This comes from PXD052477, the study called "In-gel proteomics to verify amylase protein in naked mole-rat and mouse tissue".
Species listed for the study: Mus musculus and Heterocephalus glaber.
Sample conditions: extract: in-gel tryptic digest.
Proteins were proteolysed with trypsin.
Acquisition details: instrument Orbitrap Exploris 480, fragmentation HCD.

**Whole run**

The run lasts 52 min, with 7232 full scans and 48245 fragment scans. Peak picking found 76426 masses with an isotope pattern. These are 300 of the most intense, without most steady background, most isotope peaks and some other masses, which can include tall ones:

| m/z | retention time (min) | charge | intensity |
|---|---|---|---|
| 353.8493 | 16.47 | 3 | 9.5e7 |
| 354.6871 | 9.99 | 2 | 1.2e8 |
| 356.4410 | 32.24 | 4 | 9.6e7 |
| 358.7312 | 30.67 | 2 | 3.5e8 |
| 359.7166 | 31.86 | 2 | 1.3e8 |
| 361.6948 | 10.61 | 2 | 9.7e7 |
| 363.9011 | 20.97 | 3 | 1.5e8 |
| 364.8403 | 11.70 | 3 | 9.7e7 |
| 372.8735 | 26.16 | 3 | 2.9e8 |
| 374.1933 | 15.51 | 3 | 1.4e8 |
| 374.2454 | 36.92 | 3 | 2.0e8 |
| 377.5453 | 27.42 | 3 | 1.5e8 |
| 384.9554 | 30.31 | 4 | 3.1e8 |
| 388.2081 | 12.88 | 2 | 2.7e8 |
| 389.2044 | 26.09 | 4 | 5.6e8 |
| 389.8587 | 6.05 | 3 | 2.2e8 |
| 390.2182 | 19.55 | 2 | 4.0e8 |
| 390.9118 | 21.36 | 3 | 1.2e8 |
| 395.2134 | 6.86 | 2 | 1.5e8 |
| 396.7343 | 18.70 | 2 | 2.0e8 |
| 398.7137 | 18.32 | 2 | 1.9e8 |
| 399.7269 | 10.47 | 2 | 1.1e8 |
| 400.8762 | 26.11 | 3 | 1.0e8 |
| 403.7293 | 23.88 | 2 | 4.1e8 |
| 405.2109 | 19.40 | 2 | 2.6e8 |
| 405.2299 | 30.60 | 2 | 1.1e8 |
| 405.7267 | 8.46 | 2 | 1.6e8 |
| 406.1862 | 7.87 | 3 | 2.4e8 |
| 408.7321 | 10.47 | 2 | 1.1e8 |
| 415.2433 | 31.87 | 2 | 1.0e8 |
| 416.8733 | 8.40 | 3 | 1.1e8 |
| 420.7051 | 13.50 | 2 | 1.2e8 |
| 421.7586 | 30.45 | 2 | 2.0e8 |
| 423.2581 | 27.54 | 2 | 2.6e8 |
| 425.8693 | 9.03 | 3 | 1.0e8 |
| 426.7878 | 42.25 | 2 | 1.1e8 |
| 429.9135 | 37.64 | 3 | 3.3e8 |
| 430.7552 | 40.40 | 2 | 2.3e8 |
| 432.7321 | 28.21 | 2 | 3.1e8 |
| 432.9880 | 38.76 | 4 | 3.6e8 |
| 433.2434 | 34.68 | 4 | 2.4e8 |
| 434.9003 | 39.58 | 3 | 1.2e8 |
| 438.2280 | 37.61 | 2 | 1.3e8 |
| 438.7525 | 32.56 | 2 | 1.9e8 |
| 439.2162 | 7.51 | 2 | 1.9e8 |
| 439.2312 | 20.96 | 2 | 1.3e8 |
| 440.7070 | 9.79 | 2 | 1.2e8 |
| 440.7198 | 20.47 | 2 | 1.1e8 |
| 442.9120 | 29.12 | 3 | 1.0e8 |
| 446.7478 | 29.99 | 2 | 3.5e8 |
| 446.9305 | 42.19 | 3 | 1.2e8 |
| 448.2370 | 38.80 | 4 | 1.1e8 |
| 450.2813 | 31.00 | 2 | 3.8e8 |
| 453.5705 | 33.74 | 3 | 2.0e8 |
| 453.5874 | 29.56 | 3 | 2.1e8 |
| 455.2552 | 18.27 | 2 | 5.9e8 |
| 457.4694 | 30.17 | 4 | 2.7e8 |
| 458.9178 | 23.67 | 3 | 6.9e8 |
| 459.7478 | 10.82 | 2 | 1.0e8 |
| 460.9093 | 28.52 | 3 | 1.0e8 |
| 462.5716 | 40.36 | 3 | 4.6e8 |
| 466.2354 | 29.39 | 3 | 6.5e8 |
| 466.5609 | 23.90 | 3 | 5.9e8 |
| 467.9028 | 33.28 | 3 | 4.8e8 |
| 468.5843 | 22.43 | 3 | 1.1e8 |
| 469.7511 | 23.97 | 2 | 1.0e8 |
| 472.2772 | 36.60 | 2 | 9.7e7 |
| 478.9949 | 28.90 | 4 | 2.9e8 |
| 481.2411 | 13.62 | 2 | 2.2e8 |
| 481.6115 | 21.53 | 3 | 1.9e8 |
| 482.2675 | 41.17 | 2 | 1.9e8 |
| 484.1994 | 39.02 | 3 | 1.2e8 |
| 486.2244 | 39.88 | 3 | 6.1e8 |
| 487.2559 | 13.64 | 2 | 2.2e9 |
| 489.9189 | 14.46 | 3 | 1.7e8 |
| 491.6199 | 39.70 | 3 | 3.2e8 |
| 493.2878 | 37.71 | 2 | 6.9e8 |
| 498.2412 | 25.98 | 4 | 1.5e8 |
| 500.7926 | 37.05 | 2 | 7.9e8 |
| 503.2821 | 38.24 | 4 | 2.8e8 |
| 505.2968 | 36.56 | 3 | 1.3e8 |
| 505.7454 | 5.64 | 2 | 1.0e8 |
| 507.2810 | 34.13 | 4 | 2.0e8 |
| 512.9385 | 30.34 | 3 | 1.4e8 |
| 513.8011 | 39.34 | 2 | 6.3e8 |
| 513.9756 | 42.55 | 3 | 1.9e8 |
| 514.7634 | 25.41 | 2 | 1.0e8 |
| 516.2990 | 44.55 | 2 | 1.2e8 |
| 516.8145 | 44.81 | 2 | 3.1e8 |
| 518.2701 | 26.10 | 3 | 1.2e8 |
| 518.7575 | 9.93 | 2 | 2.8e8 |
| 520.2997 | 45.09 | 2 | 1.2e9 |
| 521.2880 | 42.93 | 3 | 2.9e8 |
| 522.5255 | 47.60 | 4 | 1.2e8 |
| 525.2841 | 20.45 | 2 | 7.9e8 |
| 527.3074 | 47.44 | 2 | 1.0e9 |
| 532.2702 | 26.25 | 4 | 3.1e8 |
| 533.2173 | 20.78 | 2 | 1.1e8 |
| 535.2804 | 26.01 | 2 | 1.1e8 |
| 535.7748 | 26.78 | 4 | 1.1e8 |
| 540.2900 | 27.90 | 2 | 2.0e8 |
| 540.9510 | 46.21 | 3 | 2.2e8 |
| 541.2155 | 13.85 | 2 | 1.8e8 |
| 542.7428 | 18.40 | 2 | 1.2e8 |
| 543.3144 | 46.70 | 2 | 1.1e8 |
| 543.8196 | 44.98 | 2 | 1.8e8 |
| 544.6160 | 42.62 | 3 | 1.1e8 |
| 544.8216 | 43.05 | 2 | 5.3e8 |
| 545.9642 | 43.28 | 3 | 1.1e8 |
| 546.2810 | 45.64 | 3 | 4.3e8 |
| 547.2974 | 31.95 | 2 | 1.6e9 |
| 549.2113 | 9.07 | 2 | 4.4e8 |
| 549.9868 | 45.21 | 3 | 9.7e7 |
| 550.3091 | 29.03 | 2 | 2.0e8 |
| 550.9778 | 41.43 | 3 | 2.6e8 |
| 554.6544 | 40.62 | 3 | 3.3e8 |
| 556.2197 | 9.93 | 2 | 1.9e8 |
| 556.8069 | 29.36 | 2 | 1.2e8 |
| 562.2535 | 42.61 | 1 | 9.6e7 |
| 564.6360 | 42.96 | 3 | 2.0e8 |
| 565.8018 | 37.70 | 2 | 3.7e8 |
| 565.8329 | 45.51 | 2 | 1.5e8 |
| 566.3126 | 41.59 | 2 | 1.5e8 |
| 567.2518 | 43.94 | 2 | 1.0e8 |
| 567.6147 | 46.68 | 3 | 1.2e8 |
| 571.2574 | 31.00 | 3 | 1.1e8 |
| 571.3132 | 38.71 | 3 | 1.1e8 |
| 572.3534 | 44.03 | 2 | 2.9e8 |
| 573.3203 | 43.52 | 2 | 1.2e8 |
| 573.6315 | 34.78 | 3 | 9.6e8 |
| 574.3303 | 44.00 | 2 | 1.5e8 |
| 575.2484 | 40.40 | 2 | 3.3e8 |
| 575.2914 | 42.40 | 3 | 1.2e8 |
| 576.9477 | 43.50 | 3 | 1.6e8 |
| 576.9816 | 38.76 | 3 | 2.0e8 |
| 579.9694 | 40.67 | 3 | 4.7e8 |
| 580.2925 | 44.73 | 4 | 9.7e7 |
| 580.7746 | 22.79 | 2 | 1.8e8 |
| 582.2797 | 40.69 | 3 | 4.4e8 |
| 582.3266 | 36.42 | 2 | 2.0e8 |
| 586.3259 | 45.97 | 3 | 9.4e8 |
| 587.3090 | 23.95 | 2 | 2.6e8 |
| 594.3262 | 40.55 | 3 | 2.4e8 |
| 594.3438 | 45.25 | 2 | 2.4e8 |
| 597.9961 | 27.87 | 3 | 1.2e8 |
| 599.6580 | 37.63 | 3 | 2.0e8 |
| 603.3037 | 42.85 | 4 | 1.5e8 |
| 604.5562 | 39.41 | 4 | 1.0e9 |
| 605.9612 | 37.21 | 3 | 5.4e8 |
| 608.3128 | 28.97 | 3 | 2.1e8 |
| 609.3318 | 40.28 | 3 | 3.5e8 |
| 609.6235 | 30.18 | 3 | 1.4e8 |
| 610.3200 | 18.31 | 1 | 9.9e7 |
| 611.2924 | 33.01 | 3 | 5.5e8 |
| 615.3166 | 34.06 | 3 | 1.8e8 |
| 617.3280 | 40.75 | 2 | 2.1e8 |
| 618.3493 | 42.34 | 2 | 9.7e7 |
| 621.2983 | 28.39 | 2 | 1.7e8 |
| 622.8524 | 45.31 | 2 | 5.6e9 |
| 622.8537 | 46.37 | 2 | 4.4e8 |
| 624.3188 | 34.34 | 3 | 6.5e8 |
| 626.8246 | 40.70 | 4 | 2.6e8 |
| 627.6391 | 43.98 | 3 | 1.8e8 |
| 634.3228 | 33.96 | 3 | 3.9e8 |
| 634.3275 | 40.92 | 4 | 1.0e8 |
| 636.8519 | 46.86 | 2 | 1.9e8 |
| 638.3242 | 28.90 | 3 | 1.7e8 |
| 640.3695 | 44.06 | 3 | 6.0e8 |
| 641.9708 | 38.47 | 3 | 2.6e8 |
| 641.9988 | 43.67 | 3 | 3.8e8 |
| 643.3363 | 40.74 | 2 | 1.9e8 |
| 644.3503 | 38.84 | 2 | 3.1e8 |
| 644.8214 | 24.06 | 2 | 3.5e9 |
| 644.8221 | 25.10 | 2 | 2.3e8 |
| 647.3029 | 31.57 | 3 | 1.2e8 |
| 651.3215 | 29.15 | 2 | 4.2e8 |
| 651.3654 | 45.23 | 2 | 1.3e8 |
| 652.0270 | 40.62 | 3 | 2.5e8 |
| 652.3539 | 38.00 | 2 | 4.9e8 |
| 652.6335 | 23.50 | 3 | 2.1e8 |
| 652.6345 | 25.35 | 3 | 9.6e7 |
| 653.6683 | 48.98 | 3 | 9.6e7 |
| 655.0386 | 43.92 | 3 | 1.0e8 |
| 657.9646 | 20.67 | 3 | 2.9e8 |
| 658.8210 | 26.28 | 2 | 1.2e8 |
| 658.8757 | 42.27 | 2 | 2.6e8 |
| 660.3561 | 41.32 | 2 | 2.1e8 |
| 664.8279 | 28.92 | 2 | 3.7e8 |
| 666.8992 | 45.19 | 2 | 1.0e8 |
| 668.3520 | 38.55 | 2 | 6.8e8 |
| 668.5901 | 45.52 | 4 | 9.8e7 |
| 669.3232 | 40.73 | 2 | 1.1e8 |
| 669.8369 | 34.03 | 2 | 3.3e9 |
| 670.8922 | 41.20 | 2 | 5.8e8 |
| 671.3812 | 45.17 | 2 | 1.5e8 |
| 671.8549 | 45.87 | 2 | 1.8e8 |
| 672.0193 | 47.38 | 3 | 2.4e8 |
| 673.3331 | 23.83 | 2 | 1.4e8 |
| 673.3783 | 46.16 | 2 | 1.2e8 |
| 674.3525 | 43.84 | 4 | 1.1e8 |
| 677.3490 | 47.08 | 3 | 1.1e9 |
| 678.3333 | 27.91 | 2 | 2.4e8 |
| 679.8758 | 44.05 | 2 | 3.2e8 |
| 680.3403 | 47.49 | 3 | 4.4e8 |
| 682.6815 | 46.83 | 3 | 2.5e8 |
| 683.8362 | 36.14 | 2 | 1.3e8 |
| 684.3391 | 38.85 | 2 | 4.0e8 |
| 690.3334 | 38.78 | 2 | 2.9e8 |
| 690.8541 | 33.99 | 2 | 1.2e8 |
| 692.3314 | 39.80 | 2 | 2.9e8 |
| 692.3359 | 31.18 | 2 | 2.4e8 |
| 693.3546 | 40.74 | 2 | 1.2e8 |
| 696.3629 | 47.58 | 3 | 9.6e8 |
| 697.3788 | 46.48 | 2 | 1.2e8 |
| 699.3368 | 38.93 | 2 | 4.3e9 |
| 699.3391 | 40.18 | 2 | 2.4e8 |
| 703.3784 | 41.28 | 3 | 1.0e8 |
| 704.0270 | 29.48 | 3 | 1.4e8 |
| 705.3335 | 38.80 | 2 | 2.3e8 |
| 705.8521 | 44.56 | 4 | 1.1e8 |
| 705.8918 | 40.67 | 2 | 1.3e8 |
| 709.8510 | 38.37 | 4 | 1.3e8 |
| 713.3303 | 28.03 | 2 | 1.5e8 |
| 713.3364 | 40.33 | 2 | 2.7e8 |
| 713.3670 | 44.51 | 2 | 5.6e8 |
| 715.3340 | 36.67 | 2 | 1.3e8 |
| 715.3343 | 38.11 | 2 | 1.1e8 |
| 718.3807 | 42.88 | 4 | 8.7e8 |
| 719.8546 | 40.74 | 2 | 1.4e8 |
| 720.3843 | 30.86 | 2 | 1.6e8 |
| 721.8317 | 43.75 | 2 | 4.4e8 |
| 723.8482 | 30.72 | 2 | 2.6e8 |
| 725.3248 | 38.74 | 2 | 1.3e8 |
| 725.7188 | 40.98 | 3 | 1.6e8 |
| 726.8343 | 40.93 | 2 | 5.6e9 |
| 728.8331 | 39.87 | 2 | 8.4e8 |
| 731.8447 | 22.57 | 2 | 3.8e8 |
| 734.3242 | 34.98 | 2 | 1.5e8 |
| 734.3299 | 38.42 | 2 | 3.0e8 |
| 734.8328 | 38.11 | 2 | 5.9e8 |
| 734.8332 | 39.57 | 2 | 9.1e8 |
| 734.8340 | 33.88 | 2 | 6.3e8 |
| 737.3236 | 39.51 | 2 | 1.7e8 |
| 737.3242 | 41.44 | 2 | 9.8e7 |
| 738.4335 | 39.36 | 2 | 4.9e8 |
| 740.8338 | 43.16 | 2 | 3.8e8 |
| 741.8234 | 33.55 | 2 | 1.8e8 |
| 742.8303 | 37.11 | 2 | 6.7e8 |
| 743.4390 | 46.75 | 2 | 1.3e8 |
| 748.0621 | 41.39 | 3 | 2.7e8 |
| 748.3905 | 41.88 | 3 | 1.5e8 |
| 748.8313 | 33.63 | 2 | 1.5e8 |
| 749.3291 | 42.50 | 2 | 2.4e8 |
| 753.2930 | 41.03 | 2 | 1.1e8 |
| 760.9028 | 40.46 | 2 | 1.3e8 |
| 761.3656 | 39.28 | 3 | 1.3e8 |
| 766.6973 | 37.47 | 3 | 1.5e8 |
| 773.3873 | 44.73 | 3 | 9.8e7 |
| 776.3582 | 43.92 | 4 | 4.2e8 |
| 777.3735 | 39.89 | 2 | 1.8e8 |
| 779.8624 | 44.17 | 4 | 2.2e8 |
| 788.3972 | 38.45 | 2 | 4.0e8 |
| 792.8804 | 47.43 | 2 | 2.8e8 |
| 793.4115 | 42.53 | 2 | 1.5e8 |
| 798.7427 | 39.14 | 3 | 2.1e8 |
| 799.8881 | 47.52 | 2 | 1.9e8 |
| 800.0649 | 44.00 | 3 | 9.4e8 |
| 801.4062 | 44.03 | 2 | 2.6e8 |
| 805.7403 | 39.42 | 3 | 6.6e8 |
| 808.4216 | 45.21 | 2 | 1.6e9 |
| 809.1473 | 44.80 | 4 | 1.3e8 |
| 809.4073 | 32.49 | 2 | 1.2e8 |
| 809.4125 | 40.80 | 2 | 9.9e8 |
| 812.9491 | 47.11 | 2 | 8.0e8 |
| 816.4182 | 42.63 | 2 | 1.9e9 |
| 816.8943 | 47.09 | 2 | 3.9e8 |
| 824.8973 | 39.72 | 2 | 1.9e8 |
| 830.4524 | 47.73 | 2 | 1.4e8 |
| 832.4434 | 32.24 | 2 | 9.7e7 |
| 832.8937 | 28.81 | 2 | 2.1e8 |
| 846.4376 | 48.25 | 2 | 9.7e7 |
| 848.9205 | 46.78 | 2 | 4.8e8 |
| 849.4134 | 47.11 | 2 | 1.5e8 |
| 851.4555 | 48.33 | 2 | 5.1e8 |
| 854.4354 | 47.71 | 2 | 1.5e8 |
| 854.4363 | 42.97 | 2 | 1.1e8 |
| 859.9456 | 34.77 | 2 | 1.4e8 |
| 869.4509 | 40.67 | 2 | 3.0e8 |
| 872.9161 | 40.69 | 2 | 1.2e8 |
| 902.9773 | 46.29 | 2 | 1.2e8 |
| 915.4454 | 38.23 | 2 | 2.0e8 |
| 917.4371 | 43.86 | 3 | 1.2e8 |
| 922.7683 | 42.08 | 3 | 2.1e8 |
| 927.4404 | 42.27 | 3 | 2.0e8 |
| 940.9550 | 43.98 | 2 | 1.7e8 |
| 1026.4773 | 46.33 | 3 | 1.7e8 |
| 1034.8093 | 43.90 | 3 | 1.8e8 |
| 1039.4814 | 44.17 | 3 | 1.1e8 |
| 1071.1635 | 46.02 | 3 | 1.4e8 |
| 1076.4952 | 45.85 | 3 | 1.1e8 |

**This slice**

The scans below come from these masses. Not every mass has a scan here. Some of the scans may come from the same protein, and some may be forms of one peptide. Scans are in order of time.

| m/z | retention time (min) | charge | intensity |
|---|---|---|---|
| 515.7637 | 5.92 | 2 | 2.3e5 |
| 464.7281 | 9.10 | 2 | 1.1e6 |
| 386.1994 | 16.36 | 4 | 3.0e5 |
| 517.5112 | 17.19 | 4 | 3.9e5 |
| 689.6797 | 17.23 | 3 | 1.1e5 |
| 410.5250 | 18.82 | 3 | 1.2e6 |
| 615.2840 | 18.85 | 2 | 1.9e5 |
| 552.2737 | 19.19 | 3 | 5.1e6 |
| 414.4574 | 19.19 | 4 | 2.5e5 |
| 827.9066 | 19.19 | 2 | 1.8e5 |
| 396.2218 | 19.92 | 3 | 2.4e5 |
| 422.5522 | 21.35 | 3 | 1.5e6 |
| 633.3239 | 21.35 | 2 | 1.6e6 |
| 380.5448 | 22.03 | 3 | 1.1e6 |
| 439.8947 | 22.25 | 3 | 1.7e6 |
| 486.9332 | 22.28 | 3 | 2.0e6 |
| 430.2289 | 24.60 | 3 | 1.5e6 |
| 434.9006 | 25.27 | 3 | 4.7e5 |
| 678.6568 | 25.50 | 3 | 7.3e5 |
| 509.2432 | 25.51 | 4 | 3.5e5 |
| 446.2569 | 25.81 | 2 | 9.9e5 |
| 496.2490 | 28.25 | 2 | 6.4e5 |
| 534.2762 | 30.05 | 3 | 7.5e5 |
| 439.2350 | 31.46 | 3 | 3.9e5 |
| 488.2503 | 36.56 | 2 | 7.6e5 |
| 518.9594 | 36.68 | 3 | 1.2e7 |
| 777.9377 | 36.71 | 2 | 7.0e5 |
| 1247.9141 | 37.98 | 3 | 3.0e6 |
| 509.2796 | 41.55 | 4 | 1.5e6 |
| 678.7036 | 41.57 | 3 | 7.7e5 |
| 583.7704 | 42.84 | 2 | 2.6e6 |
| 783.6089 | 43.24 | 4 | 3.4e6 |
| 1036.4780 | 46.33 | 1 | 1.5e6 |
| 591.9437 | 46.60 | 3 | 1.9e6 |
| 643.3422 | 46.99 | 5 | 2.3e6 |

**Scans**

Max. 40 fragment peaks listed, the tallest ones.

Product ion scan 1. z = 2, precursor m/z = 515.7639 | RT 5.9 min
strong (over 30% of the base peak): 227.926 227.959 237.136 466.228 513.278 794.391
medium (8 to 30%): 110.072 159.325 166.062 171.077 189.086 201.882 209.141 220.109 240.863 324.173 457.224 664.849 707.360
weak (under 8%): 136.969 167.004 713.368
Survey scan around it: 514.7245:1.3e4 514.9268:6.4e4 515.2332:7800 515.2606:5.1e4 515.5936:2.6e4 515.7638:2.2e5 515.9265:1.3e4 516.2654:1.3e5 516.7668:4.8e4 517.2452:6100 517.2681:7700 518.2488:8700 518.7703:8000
ID: VHSGHPGSPR, 90%
Fragment assignments: {"Imm-H": 110.072, "a2": 209.141, "b2": 237.136, "y9-H2O²⁺": 457.224, "y9²⁺": 466.228, "y5": 513.278, "y7": 707.360, "y8": 794.391}

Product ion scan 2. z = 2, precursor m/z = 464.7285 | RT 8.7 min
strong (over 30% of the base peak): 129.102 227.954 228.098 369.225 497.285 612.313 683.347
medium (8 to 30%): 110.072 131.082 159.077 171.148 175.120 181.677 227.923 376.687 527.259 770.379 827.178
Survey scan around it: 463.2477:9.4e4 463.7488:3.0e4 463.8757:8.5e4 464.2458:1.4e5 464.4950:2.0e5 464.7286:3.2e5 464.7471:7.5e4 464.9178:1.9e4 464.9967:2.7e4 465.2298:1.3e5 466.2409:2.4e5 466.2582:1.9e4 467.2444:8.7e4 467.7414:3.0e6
ID: ASSAN[Deamidated]GAPPR, 99%
Fragment assignments: {"a2": 131.082, "b2": 159.077, "y1": 175.120, "b3-H2O": 228.098, "y3": 369.225, "y8-H2O²⁺": 376.687, "y5": 497.285, "y6": 612.313, "y7": 683.347, "y8": 770.379}

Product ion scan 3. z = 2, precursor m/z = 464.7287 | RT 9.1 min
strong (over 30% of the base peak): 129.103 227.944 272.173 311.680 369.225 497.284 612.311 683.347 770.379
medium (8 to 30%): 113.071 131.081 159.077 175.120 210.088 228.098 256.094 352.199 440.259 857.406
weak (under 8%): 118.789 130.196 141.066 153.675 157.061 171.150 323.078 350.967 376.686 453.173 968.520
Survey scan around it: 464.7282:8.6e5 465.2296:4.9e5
The same precursor as scan 2 and at about the same time. Shared peaks include that scan's b2, y1, y3, y5, y6, y7 and y8.
ID: ASSAN[Deamidated]GAPPR, 99%
Fragment assignments: {"a2": 131.081, "b2-H2O": 141.066, "b2": 159.077, "y1": 175.120, "b3-H2O": 228.098, "y2": 272.173, "y3-NH3": 352.199, "y3": 369.225, "y8-H2O²⁺": 376.686, "y4": 440.259, "y5": 497.284, "y6": 612.311, "y7": 683.347, "y8": 770.379, "y9": 857.406}

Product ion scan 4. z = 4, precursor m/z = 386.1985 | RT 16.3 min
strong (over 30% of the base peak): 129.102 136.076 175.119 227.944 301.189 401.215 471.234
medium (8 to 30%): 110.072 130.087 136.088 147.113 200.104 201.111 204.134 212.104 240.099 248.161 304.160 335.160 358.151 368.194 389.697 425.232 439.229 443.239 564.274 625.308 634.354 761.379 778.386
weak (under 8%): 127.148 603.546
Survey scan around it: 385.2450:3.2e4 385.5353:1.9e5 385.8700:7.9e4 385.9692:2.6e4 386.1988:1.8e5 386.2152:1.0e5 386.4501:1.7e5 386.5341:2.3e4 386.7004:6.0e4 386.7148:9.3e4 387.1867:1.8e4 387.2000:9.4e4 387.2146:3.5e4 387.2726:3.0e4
ID: AQKPHTDVTYPER, 99%
Fragment assignments: {"Imm-H": 110.072, "Imm-Y": 136.076, "y1": 175.119, "b2": 200.104, "y3²⁺": 201.111, "y2": 304.160, "b7²⁺": 389.697, "y3": 401.215, "b8²⁺": 439.229, "y4": 564.274, "b7": 778.386}
Probable second peptide in the scan: HGYIPGK, charge 2, m/z 386.21; its peaks: y1 147.113, y2 204.134, y3 301.189, b3 358.151, b4 471.234, b6 625.308, y6 634.354

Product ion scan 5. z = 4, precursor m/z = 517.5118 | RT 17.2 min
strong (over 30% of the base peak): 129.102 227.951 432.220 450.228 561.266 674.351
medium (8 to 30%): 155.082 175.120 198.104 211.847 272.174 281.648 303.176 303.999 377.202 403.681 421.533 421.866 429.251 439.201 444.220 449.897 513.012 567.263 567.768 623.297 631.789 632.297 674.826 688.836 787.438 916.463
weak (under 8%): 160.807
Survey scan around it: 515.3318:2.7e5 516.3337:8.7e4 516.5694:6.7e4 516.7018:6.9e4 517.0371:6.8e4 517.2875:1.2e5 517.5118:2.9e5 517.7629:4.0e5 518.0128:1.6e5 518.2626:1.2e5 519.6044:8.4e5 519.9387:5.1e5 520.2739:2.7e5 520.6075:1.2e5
ID: QAGRGHSEAKEEILEEQR, 90%
Fragment assignments: {"y1": 175.120, "y2": 303.176, "b8-NH3²⁺": 403.681, "y3": 432.220, "b9-NH3²⁺": 439.201, "y7-NH3²⁺": 450.228, "prec-H2O⁴⁺": 513.012, "y4": 561.266, "b11-NH3²⁺": 567.768, "b12-H2O²⁺": 631.789, "b12-NH3²⁺": 632.297, "y5": 674.351, "b13-NH3²⁺": 688.836, "y6": 787.438, "y7": 916.463}

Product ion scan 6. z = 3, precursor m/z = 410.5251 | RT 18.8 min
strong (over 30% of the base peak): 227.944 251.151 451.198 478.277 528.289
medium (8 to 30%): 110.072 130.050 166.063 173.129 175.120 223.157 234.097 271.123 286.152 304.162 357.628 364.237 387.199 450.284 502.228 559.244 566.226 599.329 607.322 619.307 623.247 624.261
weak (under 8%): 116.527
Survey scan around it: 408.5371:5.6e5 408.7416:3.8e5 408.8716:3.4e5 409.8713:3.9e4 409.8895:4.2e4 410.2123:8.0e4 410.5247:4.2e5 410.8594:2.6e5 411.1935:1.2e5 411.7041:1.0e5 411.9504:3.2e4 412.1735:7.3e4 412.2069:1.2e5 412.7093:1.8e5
ID: LHLGGEGDM[Oxidation]ER, 99%
Fragment assignments: {"Imm-H": 110.072, "y1": 175.120, "a2": 223.157, "b2": 251.151, "y2-H2O": 286.152, "y2": 304.162, "b3": 364.237, "y3-CH4SO": 387.199, "a5": 450.284, "y3": 451.198, "b5": 478.277, "y4-CH4SO": 502.228, "y4": 566.226, "b6": 607.322, "y5": 623.247}

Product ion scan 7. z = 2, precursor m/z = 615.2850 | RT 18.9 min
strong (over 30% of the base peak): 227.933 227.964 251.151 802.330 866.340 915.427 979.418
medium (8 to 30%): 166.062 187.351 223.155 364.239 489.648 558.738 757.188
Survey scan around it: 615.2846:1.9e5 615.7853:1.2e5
ID: LHLGGEGDM[Oxidation]ER, 90%
Fragment assignments: {"a2": 223.155, "b2": 251.151, "b3": 364.239, "y10²⁺": 558.738, "y8": 866.340, "y9": 979.418}

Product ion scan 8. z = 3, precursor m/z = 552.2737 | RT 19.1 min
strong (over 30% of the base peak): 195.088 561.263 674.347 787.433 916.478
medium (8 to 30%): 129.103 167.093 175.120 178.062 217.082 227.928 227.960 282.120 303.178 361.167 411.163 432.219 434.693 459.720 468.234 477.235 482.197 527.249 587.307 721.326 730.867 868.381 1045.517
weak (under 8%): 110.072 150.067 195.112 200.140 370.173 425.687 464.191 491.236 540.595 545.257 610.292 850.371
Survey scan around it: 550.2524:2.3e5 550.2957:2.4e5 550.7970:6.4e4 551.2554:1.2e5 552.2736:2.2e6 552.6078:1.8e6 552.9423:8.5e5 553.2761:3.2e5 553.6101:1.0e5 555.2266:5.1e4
Against scan 5, the neutral mass is about 412.22 Da lighter. Shared peaks include that scan's y1, y2, y3, y4, y5, y6 and y7.
ID: GHSEAKEEILEEQR, 99%
Fragment assignments: {"Imm-H": 110.072, "a2": 167.093, "y1": 175.120, "b2": 195.088, "int. AK": 200.140, "int. SE": 217.082, "b3": 282.120, "y2": 303.178, "b7-H2O²⁺": 361.167, "b7²⁺": 370.173, "b4": 411.163, "b8-H2O²⁺": 425.687, "y3": 432.219, "b8²⁺": 434.693, "b5-H2O": 464.191, "b5": 482.197, "b9²⁺": 491.236, "y4": 561.263, "y9²⁺": 587.307, "b6": 610.292, "y5": 674.347, "b7-H2O": 721.326, "y12²⁺": 730.867, "y6": 787.433, "b8-H2O": 850.371, "b8": 868.381, "y7": 916.478, "y8": 1045.517}

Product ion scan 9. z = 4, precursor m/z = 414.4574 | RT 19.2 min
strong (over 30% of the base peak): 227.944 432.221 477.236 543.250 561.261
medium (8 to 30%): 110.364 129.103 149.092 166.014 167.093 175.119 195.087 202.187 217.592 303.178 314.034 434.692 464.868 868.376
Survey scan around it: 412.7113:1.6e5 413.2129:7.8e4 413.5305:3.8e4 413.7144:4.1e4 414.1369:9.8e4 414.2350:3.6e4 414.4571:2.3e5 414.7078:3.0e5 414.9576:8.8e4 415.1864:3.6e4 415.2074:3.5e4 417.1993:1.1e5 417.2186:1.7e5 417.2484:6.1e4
The same neutral mass as scan 8, in a different charge state and at about the same time. Shared peaks include that scan's b2, b8, b8²⁺, y1, y2, y3 and y4.
ID: GHSEAKEEILEEQR, 90%
Fragment assignments: {"a2": 167.093, "y1": 175.119, "b2": 195.087, "y2": 303.178, "y3": 432.221, "b8²⁺": 434.692, "y4-H2O": 543.250, "y4": 561.261, "b8": 868.376}

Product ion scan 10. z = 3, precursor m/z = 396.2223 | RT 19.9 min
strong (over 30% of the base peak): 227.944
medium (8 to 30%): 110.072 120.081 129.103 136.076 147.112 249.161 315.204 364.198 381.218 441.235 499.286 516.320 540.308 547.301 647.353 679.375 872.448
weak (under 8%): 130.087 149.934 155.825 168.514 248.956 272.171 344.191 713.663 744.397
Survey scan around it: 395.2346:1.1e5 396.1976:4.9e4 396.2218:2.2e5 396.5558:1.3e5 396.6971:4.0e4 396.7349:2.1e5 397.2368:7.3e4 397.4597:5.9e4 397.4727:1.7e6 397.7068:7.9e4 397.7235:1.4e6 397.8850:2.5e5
ID: FRHVFGQPAK, 99%
Fragment assignments: {"Imm-H": 110.072, "Imm-F": 120.081, "y1-H2O": 129.103, "y1-NH3": 130.087, "y1": 147.112, "y3": 315.204, "b5²⁺": 344.191, "b3": 441.235, "b4": 540.308, "y6": 647.353, "b6": 744.397, "b7": 872.448}

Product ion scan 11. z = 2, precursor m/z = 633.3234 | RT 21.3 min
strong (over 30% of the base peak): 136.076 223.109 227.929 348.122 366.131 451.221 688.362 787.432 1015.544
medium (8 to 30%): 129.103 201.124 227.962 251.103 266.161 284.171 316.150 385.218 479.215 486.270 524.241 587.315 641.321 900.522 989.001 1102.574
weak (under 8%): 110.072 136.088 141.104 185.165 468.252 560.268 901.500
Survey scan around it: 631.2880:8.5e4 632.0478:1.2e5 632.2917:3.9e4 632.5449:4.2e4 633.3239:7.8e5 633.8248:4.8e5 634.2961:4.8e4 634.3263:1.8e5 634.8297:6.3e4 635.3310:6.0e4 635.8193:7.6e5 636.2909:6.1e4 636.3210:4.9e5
ID: YSDIVTTTTHK, 99%
Fragment assignments: {"Imm-H": 110.072, "y1-H2O": 129.103, "Imm-Y": 136.076, "int. VT": 201.124, "a2": 223.109, "b2": 251.103, "y2-H2O": 266.161, "y2": 284.171, "int. SDI": 316.150, "b3-H2O": 348.122, "b3": 366.131, "y3": 385.218, "a4": 451.221, "y4-H2O": 468.252, "b4": 479.215, "y4": 486.270, "b10²⁺": 560.268, "y5": 587.315, "y6": 688.362, "y7": 787.432, "y8": 900.522, "y9": 1015.544, "y10": 1102.574}

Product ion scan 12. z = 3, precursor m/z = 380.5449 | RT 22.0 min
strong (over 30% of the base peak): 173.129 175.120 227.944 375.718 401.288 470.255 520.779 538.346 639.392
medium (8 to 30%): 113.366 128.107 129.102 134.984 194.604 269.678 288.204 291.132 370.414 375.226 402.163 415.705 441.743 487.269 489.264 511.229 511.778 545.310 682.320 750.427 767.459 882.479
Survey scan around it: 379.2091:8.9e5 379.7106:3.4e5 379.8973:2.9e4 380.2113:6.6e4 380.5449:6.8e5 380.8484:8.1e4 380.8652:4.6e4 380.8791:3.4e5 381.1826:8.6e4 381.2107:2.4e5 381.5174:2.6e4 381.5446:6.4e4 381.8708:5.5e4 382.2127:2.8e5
ID: VTGDQTHLLR, 99%
Fragment assignments: {"a2": 173.129, "y1": 175.120, "y4²⁺": 269.678, "y2": 288.204, "y6-H2O²⁺": 375.226, "y6-NH3²⁺": 375.718, "y3": 401.288, "int. TGDQ": 402.163, "y7²⁺": 441.743, "y8²⁺": 470.255, "y9-H2O²⁺": 511.778, "y9²⁺": 520.779, "y4": 538.346, "y5": 639.392, "y6-NH3": 750.427, "y6": 767.459, "y7": 882.479}

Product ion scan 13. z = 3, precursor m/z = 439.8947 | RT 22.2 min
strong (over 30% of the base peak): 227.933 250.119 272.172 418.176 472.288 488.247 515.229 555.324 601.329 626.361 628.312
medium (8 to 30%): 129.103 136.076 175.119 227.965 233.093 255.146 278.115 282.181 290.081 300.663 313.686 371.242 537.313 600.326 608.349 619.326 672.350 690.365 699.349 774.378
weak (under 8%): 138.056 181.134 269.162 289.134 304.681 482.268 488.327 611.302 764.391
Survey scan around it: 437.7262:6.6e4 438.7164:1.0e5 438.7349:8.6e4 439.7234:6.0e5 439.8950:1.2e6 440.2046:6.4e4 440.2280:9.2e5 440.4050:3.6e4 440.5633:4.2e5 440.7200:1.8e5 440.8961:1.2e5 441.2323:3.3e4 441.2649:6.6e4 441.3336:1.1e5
ID: KC[Carbamidomethyl]EPIAM[Oxidation]TVPR, 99%
Fragment assignments: {"y1": 175.119, "y2-NH3": 255.146, "y2": 272.172, "int. PIA": 282.181, "b2": 289.134, "int. C[Carbamidomethyl]E": 290.081, "y3": 371.242, "b3": 418.176, "y4": 472.288, "b4": 515.229, "y5-CH4SO": 555.324, "y5": 619.326, "y6-CH4SO": 626.361, "b5": 628.312, "y6-H2O": 672.350, "y6": 690.365, "b6": 699.349}

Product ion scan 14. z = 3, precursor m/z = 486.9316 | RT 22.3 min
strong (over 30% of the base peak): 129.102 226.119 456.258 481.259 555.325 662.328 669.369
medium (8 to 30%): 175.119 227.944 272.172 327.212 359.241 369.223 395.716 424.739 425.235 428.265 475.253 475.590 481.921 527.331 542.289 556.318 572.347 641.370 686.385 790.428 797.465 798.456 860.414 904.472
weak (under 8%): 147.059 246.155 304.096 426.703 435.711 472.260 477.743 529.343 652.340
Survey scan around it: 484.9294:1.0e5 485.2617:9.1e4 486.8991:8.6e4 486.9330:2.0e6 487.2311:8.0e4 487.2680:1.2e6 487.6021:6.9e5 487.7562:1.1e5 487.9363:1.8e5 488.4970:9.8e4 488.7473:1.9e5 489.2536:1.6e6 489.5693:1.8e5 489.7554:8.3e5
ID: RGLEVNKC[Carbamidomethyl]E[Methyl]IAR, 90%
Fragment assignments: {"y1": 175.119, "y2": 246.155, "int. C[Carbamidomethyl]E[Methyl]": 304.096, "b3": 327.212, "y3": 359.241, "y6²⁺": 395.716, "a4": 428.265, "b4": 456.258, "prec-NH3³⁺": 481.259, "a5": 527.331, "b5": 555.325, "a6": 641.370, "b6-NH3": 652.340, "y5": 662.328, "b6": 669.369, "y6": 790.428, "b7": 797.465, "y7": 904.472}

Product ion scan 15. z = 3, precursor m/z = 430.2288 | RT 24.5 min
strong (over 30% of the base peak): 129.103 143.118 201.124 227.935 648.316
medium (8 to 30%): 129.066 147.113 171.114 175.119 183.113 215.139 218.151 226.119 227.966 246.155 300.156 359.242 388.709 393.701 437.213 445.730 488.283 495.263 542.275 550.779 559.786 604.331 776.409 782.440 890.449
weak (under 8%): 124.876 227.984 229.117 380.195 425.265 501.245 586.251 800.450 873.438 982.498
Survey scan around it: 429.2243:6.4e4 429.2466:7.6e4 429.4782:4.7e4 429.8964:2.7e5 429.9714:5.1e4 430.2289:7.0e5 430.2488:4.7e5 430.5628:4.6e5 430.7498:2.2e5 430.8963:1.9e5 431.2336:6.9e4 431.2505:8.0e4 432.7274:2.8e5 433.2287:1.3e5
Against scan 14, this peptide measures about 170.11 Da lighter. Shared peaks include that scan's y1, y2 and y3.
ID: GLEVNKC[Carbamidomethyl]EIAR, 99%
Fragment assignments: {"a2": 143.118, "b2": 171.114, "y1": 175.119, "int. EV-CO": 201.124, "int. EV": 229.117, "y2": 246.155, "b3": 300.156, "y3": 359.242, "y6-NH3²⁺": 380.195, "y6²⁺": 388.709, "y7-NH3²⁺": 437.213, "y7²⁺": 445.730, "y4": 488.283, "y8²⁺": 495.263, "y9-H2O²⁺": 550.779, "y9²⁺": 559.786, "y5": 648.316, "y6": 776.409, "y7": 890.449}

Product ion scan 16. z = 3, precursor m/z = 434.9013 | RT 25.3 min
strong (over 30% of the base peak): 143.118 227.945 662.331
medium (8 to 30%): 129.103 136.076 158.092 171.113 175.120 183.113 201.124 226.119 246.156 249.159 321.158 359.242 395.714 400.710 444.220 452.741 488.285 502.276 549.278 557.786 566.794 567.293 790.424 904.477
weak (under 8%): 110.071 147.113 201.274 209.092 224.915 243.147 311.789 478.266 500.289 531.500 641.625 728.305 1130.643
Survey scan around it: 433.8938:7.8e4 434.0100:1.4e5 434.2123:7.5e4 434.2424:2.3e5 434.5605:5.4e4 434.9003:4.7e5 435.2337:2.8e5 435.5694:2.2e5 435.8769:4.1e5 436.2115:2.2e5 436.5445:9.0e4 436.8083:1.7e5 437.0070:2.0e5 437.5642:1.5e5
Relative to scan 15, this peptide measures about 14.02 Da heavier. The peaks in common include that scan's b2, y1, y2, y3 and y4. Moved by the same mass, divided by the ion's charge: that scan's y5 to 662.331, y6 to 790.424, y6²⁺ to 395.714, y7 to 904.477, y7²⁺ to 452.741.
ID: GLEVNKC[Propionamide]EIAR, 90%
Fragment assignments: {"a2": 143.118, "y1-NH3": 158.092, "b2": 171.113, "y1": 175.120, "int. NK": 243.147, "y2": 246.156, "y3": 359.242, "y6²⁺": 395.714, "y7-NH3²⁺": 444.220, "y7²⁺": 452.741, "y4": 488.285, "y8²⁺": 502.276, "y9-H2O²⁺": 557.786, "y9²⁺": 566.794, "y9²⁺+i": 567.293, "y5": 662.331, "y6": 790.424, "y7": 904.477}

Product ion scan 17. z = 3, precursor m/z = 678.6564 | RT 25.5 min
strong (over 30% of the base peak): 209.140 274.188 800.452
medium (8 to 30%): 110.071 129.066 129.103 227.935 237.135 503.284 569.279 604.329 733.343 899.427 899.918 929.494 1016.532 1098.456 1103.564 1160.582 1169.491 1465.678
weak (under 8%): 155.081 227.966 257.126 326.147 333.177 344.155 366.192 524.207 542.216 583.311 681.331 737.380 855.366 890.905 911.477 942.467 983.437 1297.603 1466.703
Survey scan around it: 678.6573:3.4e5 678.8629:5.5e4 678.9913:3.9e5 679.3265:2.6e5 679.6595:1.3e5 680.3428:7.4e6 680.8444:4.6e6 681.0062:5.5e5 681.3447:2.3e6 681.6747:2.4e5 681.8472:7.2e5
ID: HVFGQPAKADQC[Propionamide]YEDVR, 90%
Fragment assignments: {"Imm-H": 110.071, "a2": 209.140, "b2": 237.135, "y2": 274.188, "b3-H2O": 366.192, "b5": 569.279, "y5": 681.331, "y12²⁺": 733.343, "b7": 737.380, "y6": 855.366, "y15-NH3²⁺": 890.905, "y15²⁺": 899.427, "y7": 983.437, "y8": 1098.456, "y9": 1169.491, "y10": 1297.603, "y12": 1465.678}

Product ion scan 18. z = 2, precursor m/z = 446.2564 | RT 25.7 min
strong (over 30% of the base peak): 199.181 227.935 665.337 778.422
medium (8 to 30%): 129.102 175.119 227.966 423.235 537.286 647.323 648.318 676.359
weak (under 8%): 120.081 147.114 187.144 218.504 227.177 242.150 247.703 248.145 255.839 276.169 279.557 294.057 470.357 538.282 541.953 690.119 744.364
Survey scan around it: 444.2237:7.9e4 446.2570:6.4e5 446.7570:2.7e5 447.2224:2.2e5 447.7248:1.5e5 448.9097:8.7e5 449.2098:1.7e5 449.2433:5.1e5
ID: IIQNFTR, 99%
Fragment assignments: {"Imm-F": 120.081, "y1": 175.119, "a2": 199.181, "b2": 227.177, "int. IQ": 242.150, "y2": 276.169, "y3": 423.235, "y4": 537.286, "y5-H2O": 647.323, "y5-NH3": 648.318, "y5": 665.337, "y6": 778.422}

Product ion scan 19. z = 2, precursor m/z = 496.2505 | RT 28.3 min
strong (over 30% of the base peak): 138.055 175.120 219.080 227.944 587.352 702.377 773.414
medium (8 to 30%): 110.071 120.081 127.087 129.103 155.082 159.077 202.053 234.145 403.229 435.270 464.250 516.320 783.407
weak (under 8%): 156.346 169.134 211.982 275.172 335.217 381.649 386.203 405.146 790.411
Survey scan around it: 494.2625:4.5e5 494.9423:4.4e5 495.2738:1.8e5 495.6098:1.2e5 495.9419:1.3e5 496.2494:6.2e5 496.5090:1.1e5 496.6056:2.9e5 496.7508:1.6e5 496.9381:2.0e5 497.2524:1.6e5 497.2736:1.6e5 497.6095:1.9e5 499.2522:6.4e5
ID: AM[Oxidation]ADALLDR, 99%
Fragment assignments: {"b2-CH4SO": 155.082, "y1": 175.120, "b2": 219.080, "y3-NH3": 386.203, "y3": 403.229, "b4": 405.146, "prec-CH4SO²⁺": 464.250, "y4": 516.320, "y5": 587.352, "y6": 702.377, "y7": 773.414}

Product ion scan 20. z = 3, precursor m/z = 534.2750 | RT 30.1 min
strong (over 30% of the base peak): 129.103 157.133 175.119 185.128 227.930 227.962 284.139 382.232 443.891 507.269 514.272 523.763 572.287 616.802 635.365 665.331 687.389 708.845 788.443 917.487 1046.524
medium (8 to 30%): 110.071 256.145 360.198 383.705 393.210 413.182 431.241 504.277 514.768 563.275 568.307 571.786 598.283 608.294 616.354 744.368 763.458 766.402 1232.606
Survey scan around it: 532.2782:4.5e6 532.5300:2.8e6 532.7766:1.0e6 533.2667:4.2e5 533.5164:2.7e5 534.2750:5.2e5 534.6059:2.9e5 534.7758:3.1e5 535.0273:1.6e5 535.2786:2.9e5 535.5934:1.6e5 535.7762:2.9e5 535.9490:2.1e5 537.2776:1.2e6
ID: LASPWEETAGKQAGR, 99%
Fragment assignments: {"a2": 157.133, "y1": 175.119, "b2": 185.128, "int. PW-CO": 256.145, "int. PW": 284.139, "int. PWE": 413.182, "y4": 431.241, "y12³⁺": 443.891, "y10-H2O²⁺": 514.768, "y10²⁺": 523.763, "y11-NH3²⁺": 608.294, "y6": 616.354, "y11²⁺": 616.802, "y12²⁺": 665.331, "y7": 687.389, "y13²⁺": 708.845, "y14²⁺": 744.368, "y8": 788.443, "y9": 917.487, "y10": 1046.524, "y11": 1232.606}

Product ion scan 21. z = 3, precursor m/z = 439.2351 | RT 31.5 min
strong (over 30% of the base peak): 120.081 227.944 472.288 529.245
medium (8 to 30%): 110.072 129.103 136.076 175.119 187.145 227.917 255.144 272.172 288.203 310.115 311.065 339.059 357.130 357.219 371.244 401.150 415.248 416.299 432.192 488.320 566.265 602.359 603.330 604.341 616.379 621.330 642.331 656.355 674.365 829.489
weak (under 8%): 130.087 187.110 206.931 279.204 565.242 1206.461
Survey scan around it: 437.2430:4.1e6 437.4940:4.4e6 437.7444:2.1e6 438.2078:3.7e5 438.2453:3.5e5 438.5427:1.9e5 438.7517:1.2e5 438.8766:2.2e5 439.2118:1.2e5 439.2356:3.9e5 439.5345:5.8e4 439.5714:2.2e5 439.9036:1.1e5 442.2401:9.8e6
Relative to scan 13, the neutral mass is about 1.98 Da lighter. Recurring here: scan 13's y1, y2, y3 and y4.
ID: KC[Carbamidomethyl]E[Methyl]PIAMTVPR, 85%; another sequence or form, 15%
Fragment assignments: {"y1": 175.119, "y2-NH3": 255.144, "y2": 272.172, "y3": 371.244, "int. C[Carbamidomethyl]E[Methyl]P": 401.150, "b3": 432.192, "y4": 472.288, "b4": 529.245, "y5": 603.330, "b5": 642.331, "y6-H2O": 656.355, "y6": 674.365}

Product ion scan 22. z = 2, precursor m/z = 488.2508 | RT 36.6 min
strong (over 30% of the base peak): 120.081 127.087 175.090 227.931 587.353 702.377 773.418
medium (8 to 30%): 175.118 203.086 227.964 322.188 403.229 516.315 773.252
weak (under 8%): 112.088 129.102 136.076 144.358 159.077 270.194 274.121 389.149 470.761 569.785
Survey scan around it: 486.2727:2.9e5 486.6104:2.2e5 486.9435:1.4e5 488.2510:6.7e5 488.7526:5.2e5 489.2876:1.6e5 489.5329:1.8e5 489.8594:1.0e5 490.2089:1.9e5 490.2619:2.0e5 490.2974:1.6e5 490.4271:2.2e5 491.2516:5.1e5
Against scan 19, this peptide measures about 16.00 Da lighter. The peaks in common include that scan's y1, y3, y4, y5, y6 and y7. Shifted by that mass: scan 19's b2 to 203.086, b4 to 389.149.
ID: AMADALLDR, 99%
Fragment assignments: {"Imm-R-NH3": 112.088, "a2": 175.090, "y1": 175.118, "b2": 203.086, "b3": 274.121, "b4": 389.149, "y3": 403.229, "y4": 516.315, "y5": 587.353, "y6": 702.377, "y7": 773.418}

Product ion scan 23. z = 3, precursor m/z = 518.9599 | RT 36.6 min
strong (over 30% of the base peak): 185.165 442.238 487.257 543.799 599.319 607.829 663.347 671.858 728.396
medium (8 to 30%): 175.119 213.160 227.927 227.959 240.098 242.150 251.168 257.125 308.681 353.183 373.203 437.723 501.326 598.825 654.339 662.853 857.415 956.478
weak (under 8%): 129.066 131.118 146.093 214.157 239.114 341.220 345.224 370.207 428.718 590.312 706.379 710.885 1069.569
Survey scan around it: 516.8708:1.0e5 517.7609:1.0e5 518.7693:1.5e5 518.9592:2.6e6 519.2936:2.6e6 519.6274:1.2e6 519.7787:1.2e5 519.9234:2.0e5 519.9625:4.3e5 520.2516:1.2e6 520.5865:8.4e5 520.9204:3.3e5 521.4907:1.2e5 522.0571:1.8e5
ID: VLQQLVEEDRIGR, 99%
Fragment assignments: {"y1": 175.119, "a2": 185.165, "b2": 213.160, "int. LQ-CO": 214.157, "int. LQ": 242.150, "y4²⁺": 251.168, "int. QQ": 257.125, "y5²⁺": 308.681, "b3": 341.220, "y3": 345.224, "int. LQQ": 370.207, "y6²⁺": 373.203, "y7-H2O²⁺": 428.718, "y7²⁺": 437.723, "y8²⁺": 487.257, "y4": 501.326, "y9²⁺": 543.799, "y10-H2O²⁺": 598.825, "y10²⁺": 607.829, "y11-H2O²⁺": 662.853, "y11-NH3²⁺": 663.347, "y11²⁺": 671.858, "y12²⁺": 728.396, "y7-NH3": 857.415, "y8-NH3": 956.478, "y9-NH3": 1069.569}

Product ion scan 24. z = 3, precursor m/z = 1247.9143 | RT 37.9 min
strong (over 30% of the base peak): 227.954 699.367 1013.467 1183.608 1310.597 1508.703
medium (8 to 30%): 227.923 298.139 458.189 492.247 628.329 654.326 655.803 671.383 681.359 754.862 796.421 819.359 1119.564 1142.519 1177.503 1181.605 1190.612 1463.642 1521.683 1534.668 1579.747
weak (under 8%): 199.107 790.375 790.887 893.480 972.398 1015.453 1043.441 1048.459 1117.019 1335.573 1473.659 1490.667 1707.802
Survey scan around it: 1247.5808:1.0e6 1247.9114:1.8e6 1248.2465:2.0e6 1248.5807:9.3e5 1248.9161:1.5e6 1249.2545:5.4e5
ID: KLEEGAAPPPEAPDDTQESAQAPTPAEPFDNTTYR isolated at M+1, 90%
Fragment assignments: {"int. PT": 199.107, "int. PEA": 298.139, "int. PPPEA": 492.247, "b6": 628.329, "y5": 654.326, "y11²⁺": 655.803, "b7-H2O": 681.359, "b7": 699.367, "y13²⁺": 754.862, "y14²⁺": 790.375, "b8": 796.421, "b9": 893.480, "y8": 1013.467, "b22²⁺": 1117.019, "b11": 1119.564, "y9": 1142.519, "b12": 1190.612, "y11": 1310.597, "y13-H2O": 1490.667, "y13": 1508.703, "y28²⁺": 1521.683, "y14": 1579.747, "y15": 1707.802}

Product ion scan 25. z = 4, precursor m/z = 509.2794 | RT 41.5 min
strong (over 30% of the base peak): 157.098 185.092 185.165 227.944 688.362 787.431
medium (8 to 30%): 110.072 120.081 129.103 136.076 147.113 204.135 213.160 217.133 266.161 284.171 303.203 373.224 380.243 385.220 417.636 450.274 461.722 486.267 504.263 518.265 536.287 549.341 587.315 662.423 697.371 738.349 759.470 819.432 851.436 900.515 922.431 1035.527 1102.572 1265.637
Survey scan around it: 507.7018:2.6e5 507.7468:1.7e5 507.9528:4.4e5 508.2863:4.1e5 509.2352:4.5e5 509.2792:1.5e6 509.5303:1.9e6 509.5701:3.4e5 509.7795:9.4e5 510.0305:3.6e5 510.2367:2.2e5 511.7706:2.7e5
Compared with scan 11, this peptide measures about 768.46 Da heavier. Recurring here: scan 11's y2, y3, y4, y5, y6, y7, y8 and y10.
ID: VIPSPFKYSDIVTTTTHK, 99%
Fragment assignments: {"Imm-H": 110.072, "Imm-F": 120.081, "y1-H2O": 129.103, "Imm-Y": 136.076, "y1": 147.113, "int. PS-CO": 157.098, "int. PS": 185.092, "a2": 185.165, "b2": 213.160, "y2-H2O": 266.161, "y2": 284.171, "int. PFK": 373.224, "y3": 385.220, "y4": 486.267, "int. PFKY": 536.287, "y5": 587.315, "y6": 688.362, "y12²⁺": 697.371, "int. PFKYSD": 738.349, "y7": 787.431, "y14²⁺": 819.432, "y8": 900.515, "y10": 1102.572, "y11": 1265.637}

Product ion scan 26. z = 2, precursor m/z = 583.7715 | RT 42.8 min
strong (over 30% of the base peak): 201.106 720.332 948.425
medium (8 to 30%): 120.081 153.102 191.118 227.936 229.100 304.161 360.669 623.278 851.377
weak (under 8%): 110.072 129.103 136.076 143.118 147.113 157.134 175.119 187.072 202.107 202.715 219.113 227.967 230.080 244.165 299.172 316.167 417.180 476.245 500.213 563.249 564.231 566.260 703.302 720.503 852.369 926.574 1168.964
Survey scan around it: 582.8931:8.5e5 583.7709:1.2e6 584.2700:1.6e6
ID: AFPMPGFDER, 99%
Fragment assignments: {"Imm-F": 120.081, "y1": 175.119, "a2": 191.118, "int. PM-CO": 201.106, "b2": 219.113, "int. PM": 229.100, "y2": 304.161, "b3": 316.167, "y6²⁺": 360.669, "y7-H2O²⁺": 417.180, "y4": 566.260, "y5": 623.278, "y6-NH3": 703.302, "y6": 720.332, "y7": 851.377, "y8": 948.425}

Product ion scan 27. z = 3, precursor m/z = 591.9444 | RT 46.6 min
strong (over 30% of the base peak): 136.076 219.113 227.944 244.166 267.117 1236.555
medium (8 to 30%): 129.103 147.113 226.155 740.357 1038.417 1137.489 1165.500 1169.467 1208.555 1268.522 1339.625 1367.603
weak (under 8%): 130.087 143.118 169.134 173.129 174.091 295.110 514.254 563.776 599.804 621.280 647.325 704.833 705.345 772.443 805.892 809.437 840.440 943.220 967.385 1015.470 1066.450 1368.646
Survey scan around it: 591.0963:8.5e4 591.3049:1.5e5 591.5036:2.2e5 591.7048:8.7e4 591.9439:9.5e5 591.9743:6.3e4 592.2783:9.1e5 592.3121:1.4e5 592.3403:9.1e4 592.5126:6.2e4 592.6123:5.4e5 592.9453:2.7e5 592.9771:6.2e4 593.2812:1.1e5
ID: unidentified

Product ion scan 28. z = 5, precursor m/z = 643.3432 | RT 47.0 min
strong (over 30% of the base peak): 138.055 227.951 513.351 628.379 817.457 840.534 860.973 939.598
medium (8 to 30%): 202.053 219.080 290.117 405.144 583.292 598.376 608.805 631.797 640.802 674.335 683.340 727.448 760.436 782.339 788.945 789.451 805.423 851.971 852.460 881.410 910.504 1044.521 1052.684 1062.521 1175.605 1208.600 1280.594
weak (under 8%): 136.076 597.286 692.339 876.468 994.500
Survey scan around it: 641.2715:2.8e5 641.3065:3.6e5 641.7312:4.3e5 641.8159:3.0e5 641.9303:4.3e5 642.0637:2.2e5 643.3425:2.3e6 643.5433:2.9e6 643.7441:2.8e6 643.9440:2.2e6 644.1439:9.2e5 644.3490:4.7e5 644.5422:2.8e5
ID: AM[Oxidation]ADALLDRGYSLVSGGTDNHLVLVDLRPK, 99%
Fragment assignments: {"Imm-Y": 136.076, "b2": 219.080, "b3": 290.117, "b4": 405.144, "y4": 513.351, "b11²⁺": 597.286, "y5": 628.379, "b12-H2O²⁺": 631.797, "b12²⁺": 640.802, "y6": 727.448, "y13²⁺": 760.436, "y14²⁺": 788.945, "y14²⁺+i": 789.451, "y15²⁺": 817.457, "y7": 840.534, "y16-H2O²⁺": 851.971, "y16-NH3²⁺": 852.460, "y16²⁺": 860.973, "y17²⁺": 910.504, "y8": 939.598, "y9": 1052.684, "b12": 1280.594}

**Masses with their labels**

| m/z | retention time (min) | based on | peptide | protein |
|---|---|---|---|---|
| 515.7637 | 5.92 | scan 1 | VHSGHPGSPR | Prrt2 |
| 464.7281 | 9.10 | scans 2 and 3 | ASSAN[Deamidated]GAPPR | Prrt2 |
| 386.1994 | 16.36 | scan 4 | AQKPHTDVTYPER | Ndufv3 |
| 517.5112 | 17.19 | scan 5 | QAGRGHSEAKEEILEEQR | Ndufv3 |
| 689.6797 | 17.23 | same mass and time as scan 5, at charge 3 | QAGRGHSEAKEEILEEQR | Ndufv3 |
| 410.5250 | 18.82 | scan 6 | LHLGGEGDM[Oxidation]ER | LANCL2 |
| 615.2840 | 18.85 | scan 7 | LHLGGEGDM[Oxidation]ER | LANCL2 |
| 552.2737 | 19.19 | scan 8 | GHSEAKEEILEEQR | Ndufv3 |
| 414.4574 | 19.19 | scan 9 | GHSEAKEEILEEQR | Ndufv3 |
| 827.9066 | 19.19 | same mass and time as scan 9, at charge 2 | GHSEAKEEILEEQR | Ndufv3 |
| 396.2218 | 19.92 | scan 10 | FRHVFGQPAK | Coro1a |
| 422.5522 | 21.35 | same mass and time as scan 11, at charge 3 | YSDIVTTTTHK | Serine hydroxymethyltransferase (G5BEE1) |
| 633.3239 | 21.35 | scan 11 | YSDIVTTTTHK | Serine hydroxymethyltransferase (G5BEE1) |
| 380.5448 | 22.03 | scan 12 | VTGDQTHLLR | LANCL2 |
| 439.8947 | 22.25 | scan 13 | KC[Carbamidomethyl]EPIAM[Oxidation]TVPR | Coro1a |
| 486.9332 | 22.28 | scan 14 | RGLEVNKC[Carbamidomethyl]E[Methyl]IAR | Coro1a |
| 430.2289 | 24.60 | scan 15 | GLEVNKC[Carbamidomethyl]EIAR | Coro1a |
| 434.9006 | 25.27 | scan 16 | GLEVNKC[Propionamide]EIAR | Coro1a |
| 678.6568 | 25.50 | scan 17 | HVFGQPAKADQC[Propionamide]YEDVR | Coro1a |
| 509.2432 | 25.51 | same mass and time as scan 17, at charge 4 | HVFGQPAKADQC[Propionamide]YEDVR | Coro1a |
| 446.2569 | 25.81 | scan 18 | IIQNFTR | LANCL2 |
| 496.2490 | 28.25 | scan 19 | AM[Oxidation]ADALLDR | Serine hydroxymethyltransferase (G5BEE1) |
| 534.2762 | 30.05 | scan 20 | LASPWEETAGKQAGR | Ndufv3 |
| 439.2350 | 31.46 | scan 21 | KC[Carbamidomethyl]E[Methyl]PIAMTVPR | Coro1a |
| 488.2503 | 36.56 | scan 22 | AMADALLDR | Serine hydroxymethyltransferase (G5BEE1) |
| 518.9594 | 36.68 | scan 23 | VLQQLVEEDRIGR | Prrt2 |
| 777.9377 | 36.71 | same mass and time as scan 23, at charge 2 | VLQQLVEEDRIGR | Prrt2 |
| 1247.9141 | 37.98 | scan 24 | KLEEGAAPPPEAPDDTQESAQAPTPAEPFDNTTYR isolated at M+1 | Ndufv3 |
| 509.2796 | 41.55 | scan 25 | VIPSPFKYSDIVTTTTHK | Serine hydroxymethyltransferase (G5BEE1) |
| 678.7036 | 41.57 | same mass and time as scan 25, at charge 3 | VIPSPFKYSDIVTTTTHK | Serine hydroxymethyltransferase (G5BEE1) |
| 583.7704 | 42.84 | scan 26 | AFPMPGFDER | Serine hydroxymethyltransferase (G5BEE1) |
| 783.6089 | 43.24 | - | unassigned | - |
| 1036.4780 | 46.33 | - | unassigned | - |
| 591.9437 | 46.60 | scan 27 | unassigned | - |
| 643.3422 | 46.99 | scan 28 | AM[Oxidation]ADALLDRGYSLVSGGTDNHLVLVDLRPK | Serine hydroxymethyltransferase (G5BEE1) |

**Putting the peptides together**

- Scans 1, 2, 3 and 23: 3 peptides of Proline-rich transmembrane protein 2 (Prrt2, A0AAX6R361, Heterocephalus glaber). These scans cover residues 212-244 of its 344 residues.
- Scans 4, 5, 8, 9, 20 and 24: 5 peptides of NADH dehydrogenase [ubiquinone] flavoprotein 3, mitochondrial isoform X1 (Ndufv3, A0AAX6P2K5, Heterocephalus glaber). These scans cover residues 215-227, 334-362 and 385-419 of its 455 residues.
- Scans 6, 7, 12 and 18: 3 peptides of LanC-like protein 2 (LANCL2, A0A0P6J918, Heterocephalus glaber). These scans cover residues 11-21, 68-74 and 118-127 of its 449 residues.
- Scans 10, 13, 14, 15, 16, 17 and 21: 5 peptides of Coronin-1A (Coro1a, O89053, Mus musculus). These scans cover residues 11-29, 325-336 and 344-354 of its 461 residues.
- Scans 11, 19, 22, 25, 26 and 28: 5 peptides of Serine hydroxymethyltransferase (GW7_04694, G5BEE1, Heterocephalus glaber). These scans cover residues 309-326, 406-435 and 534-543 of its 543 residues.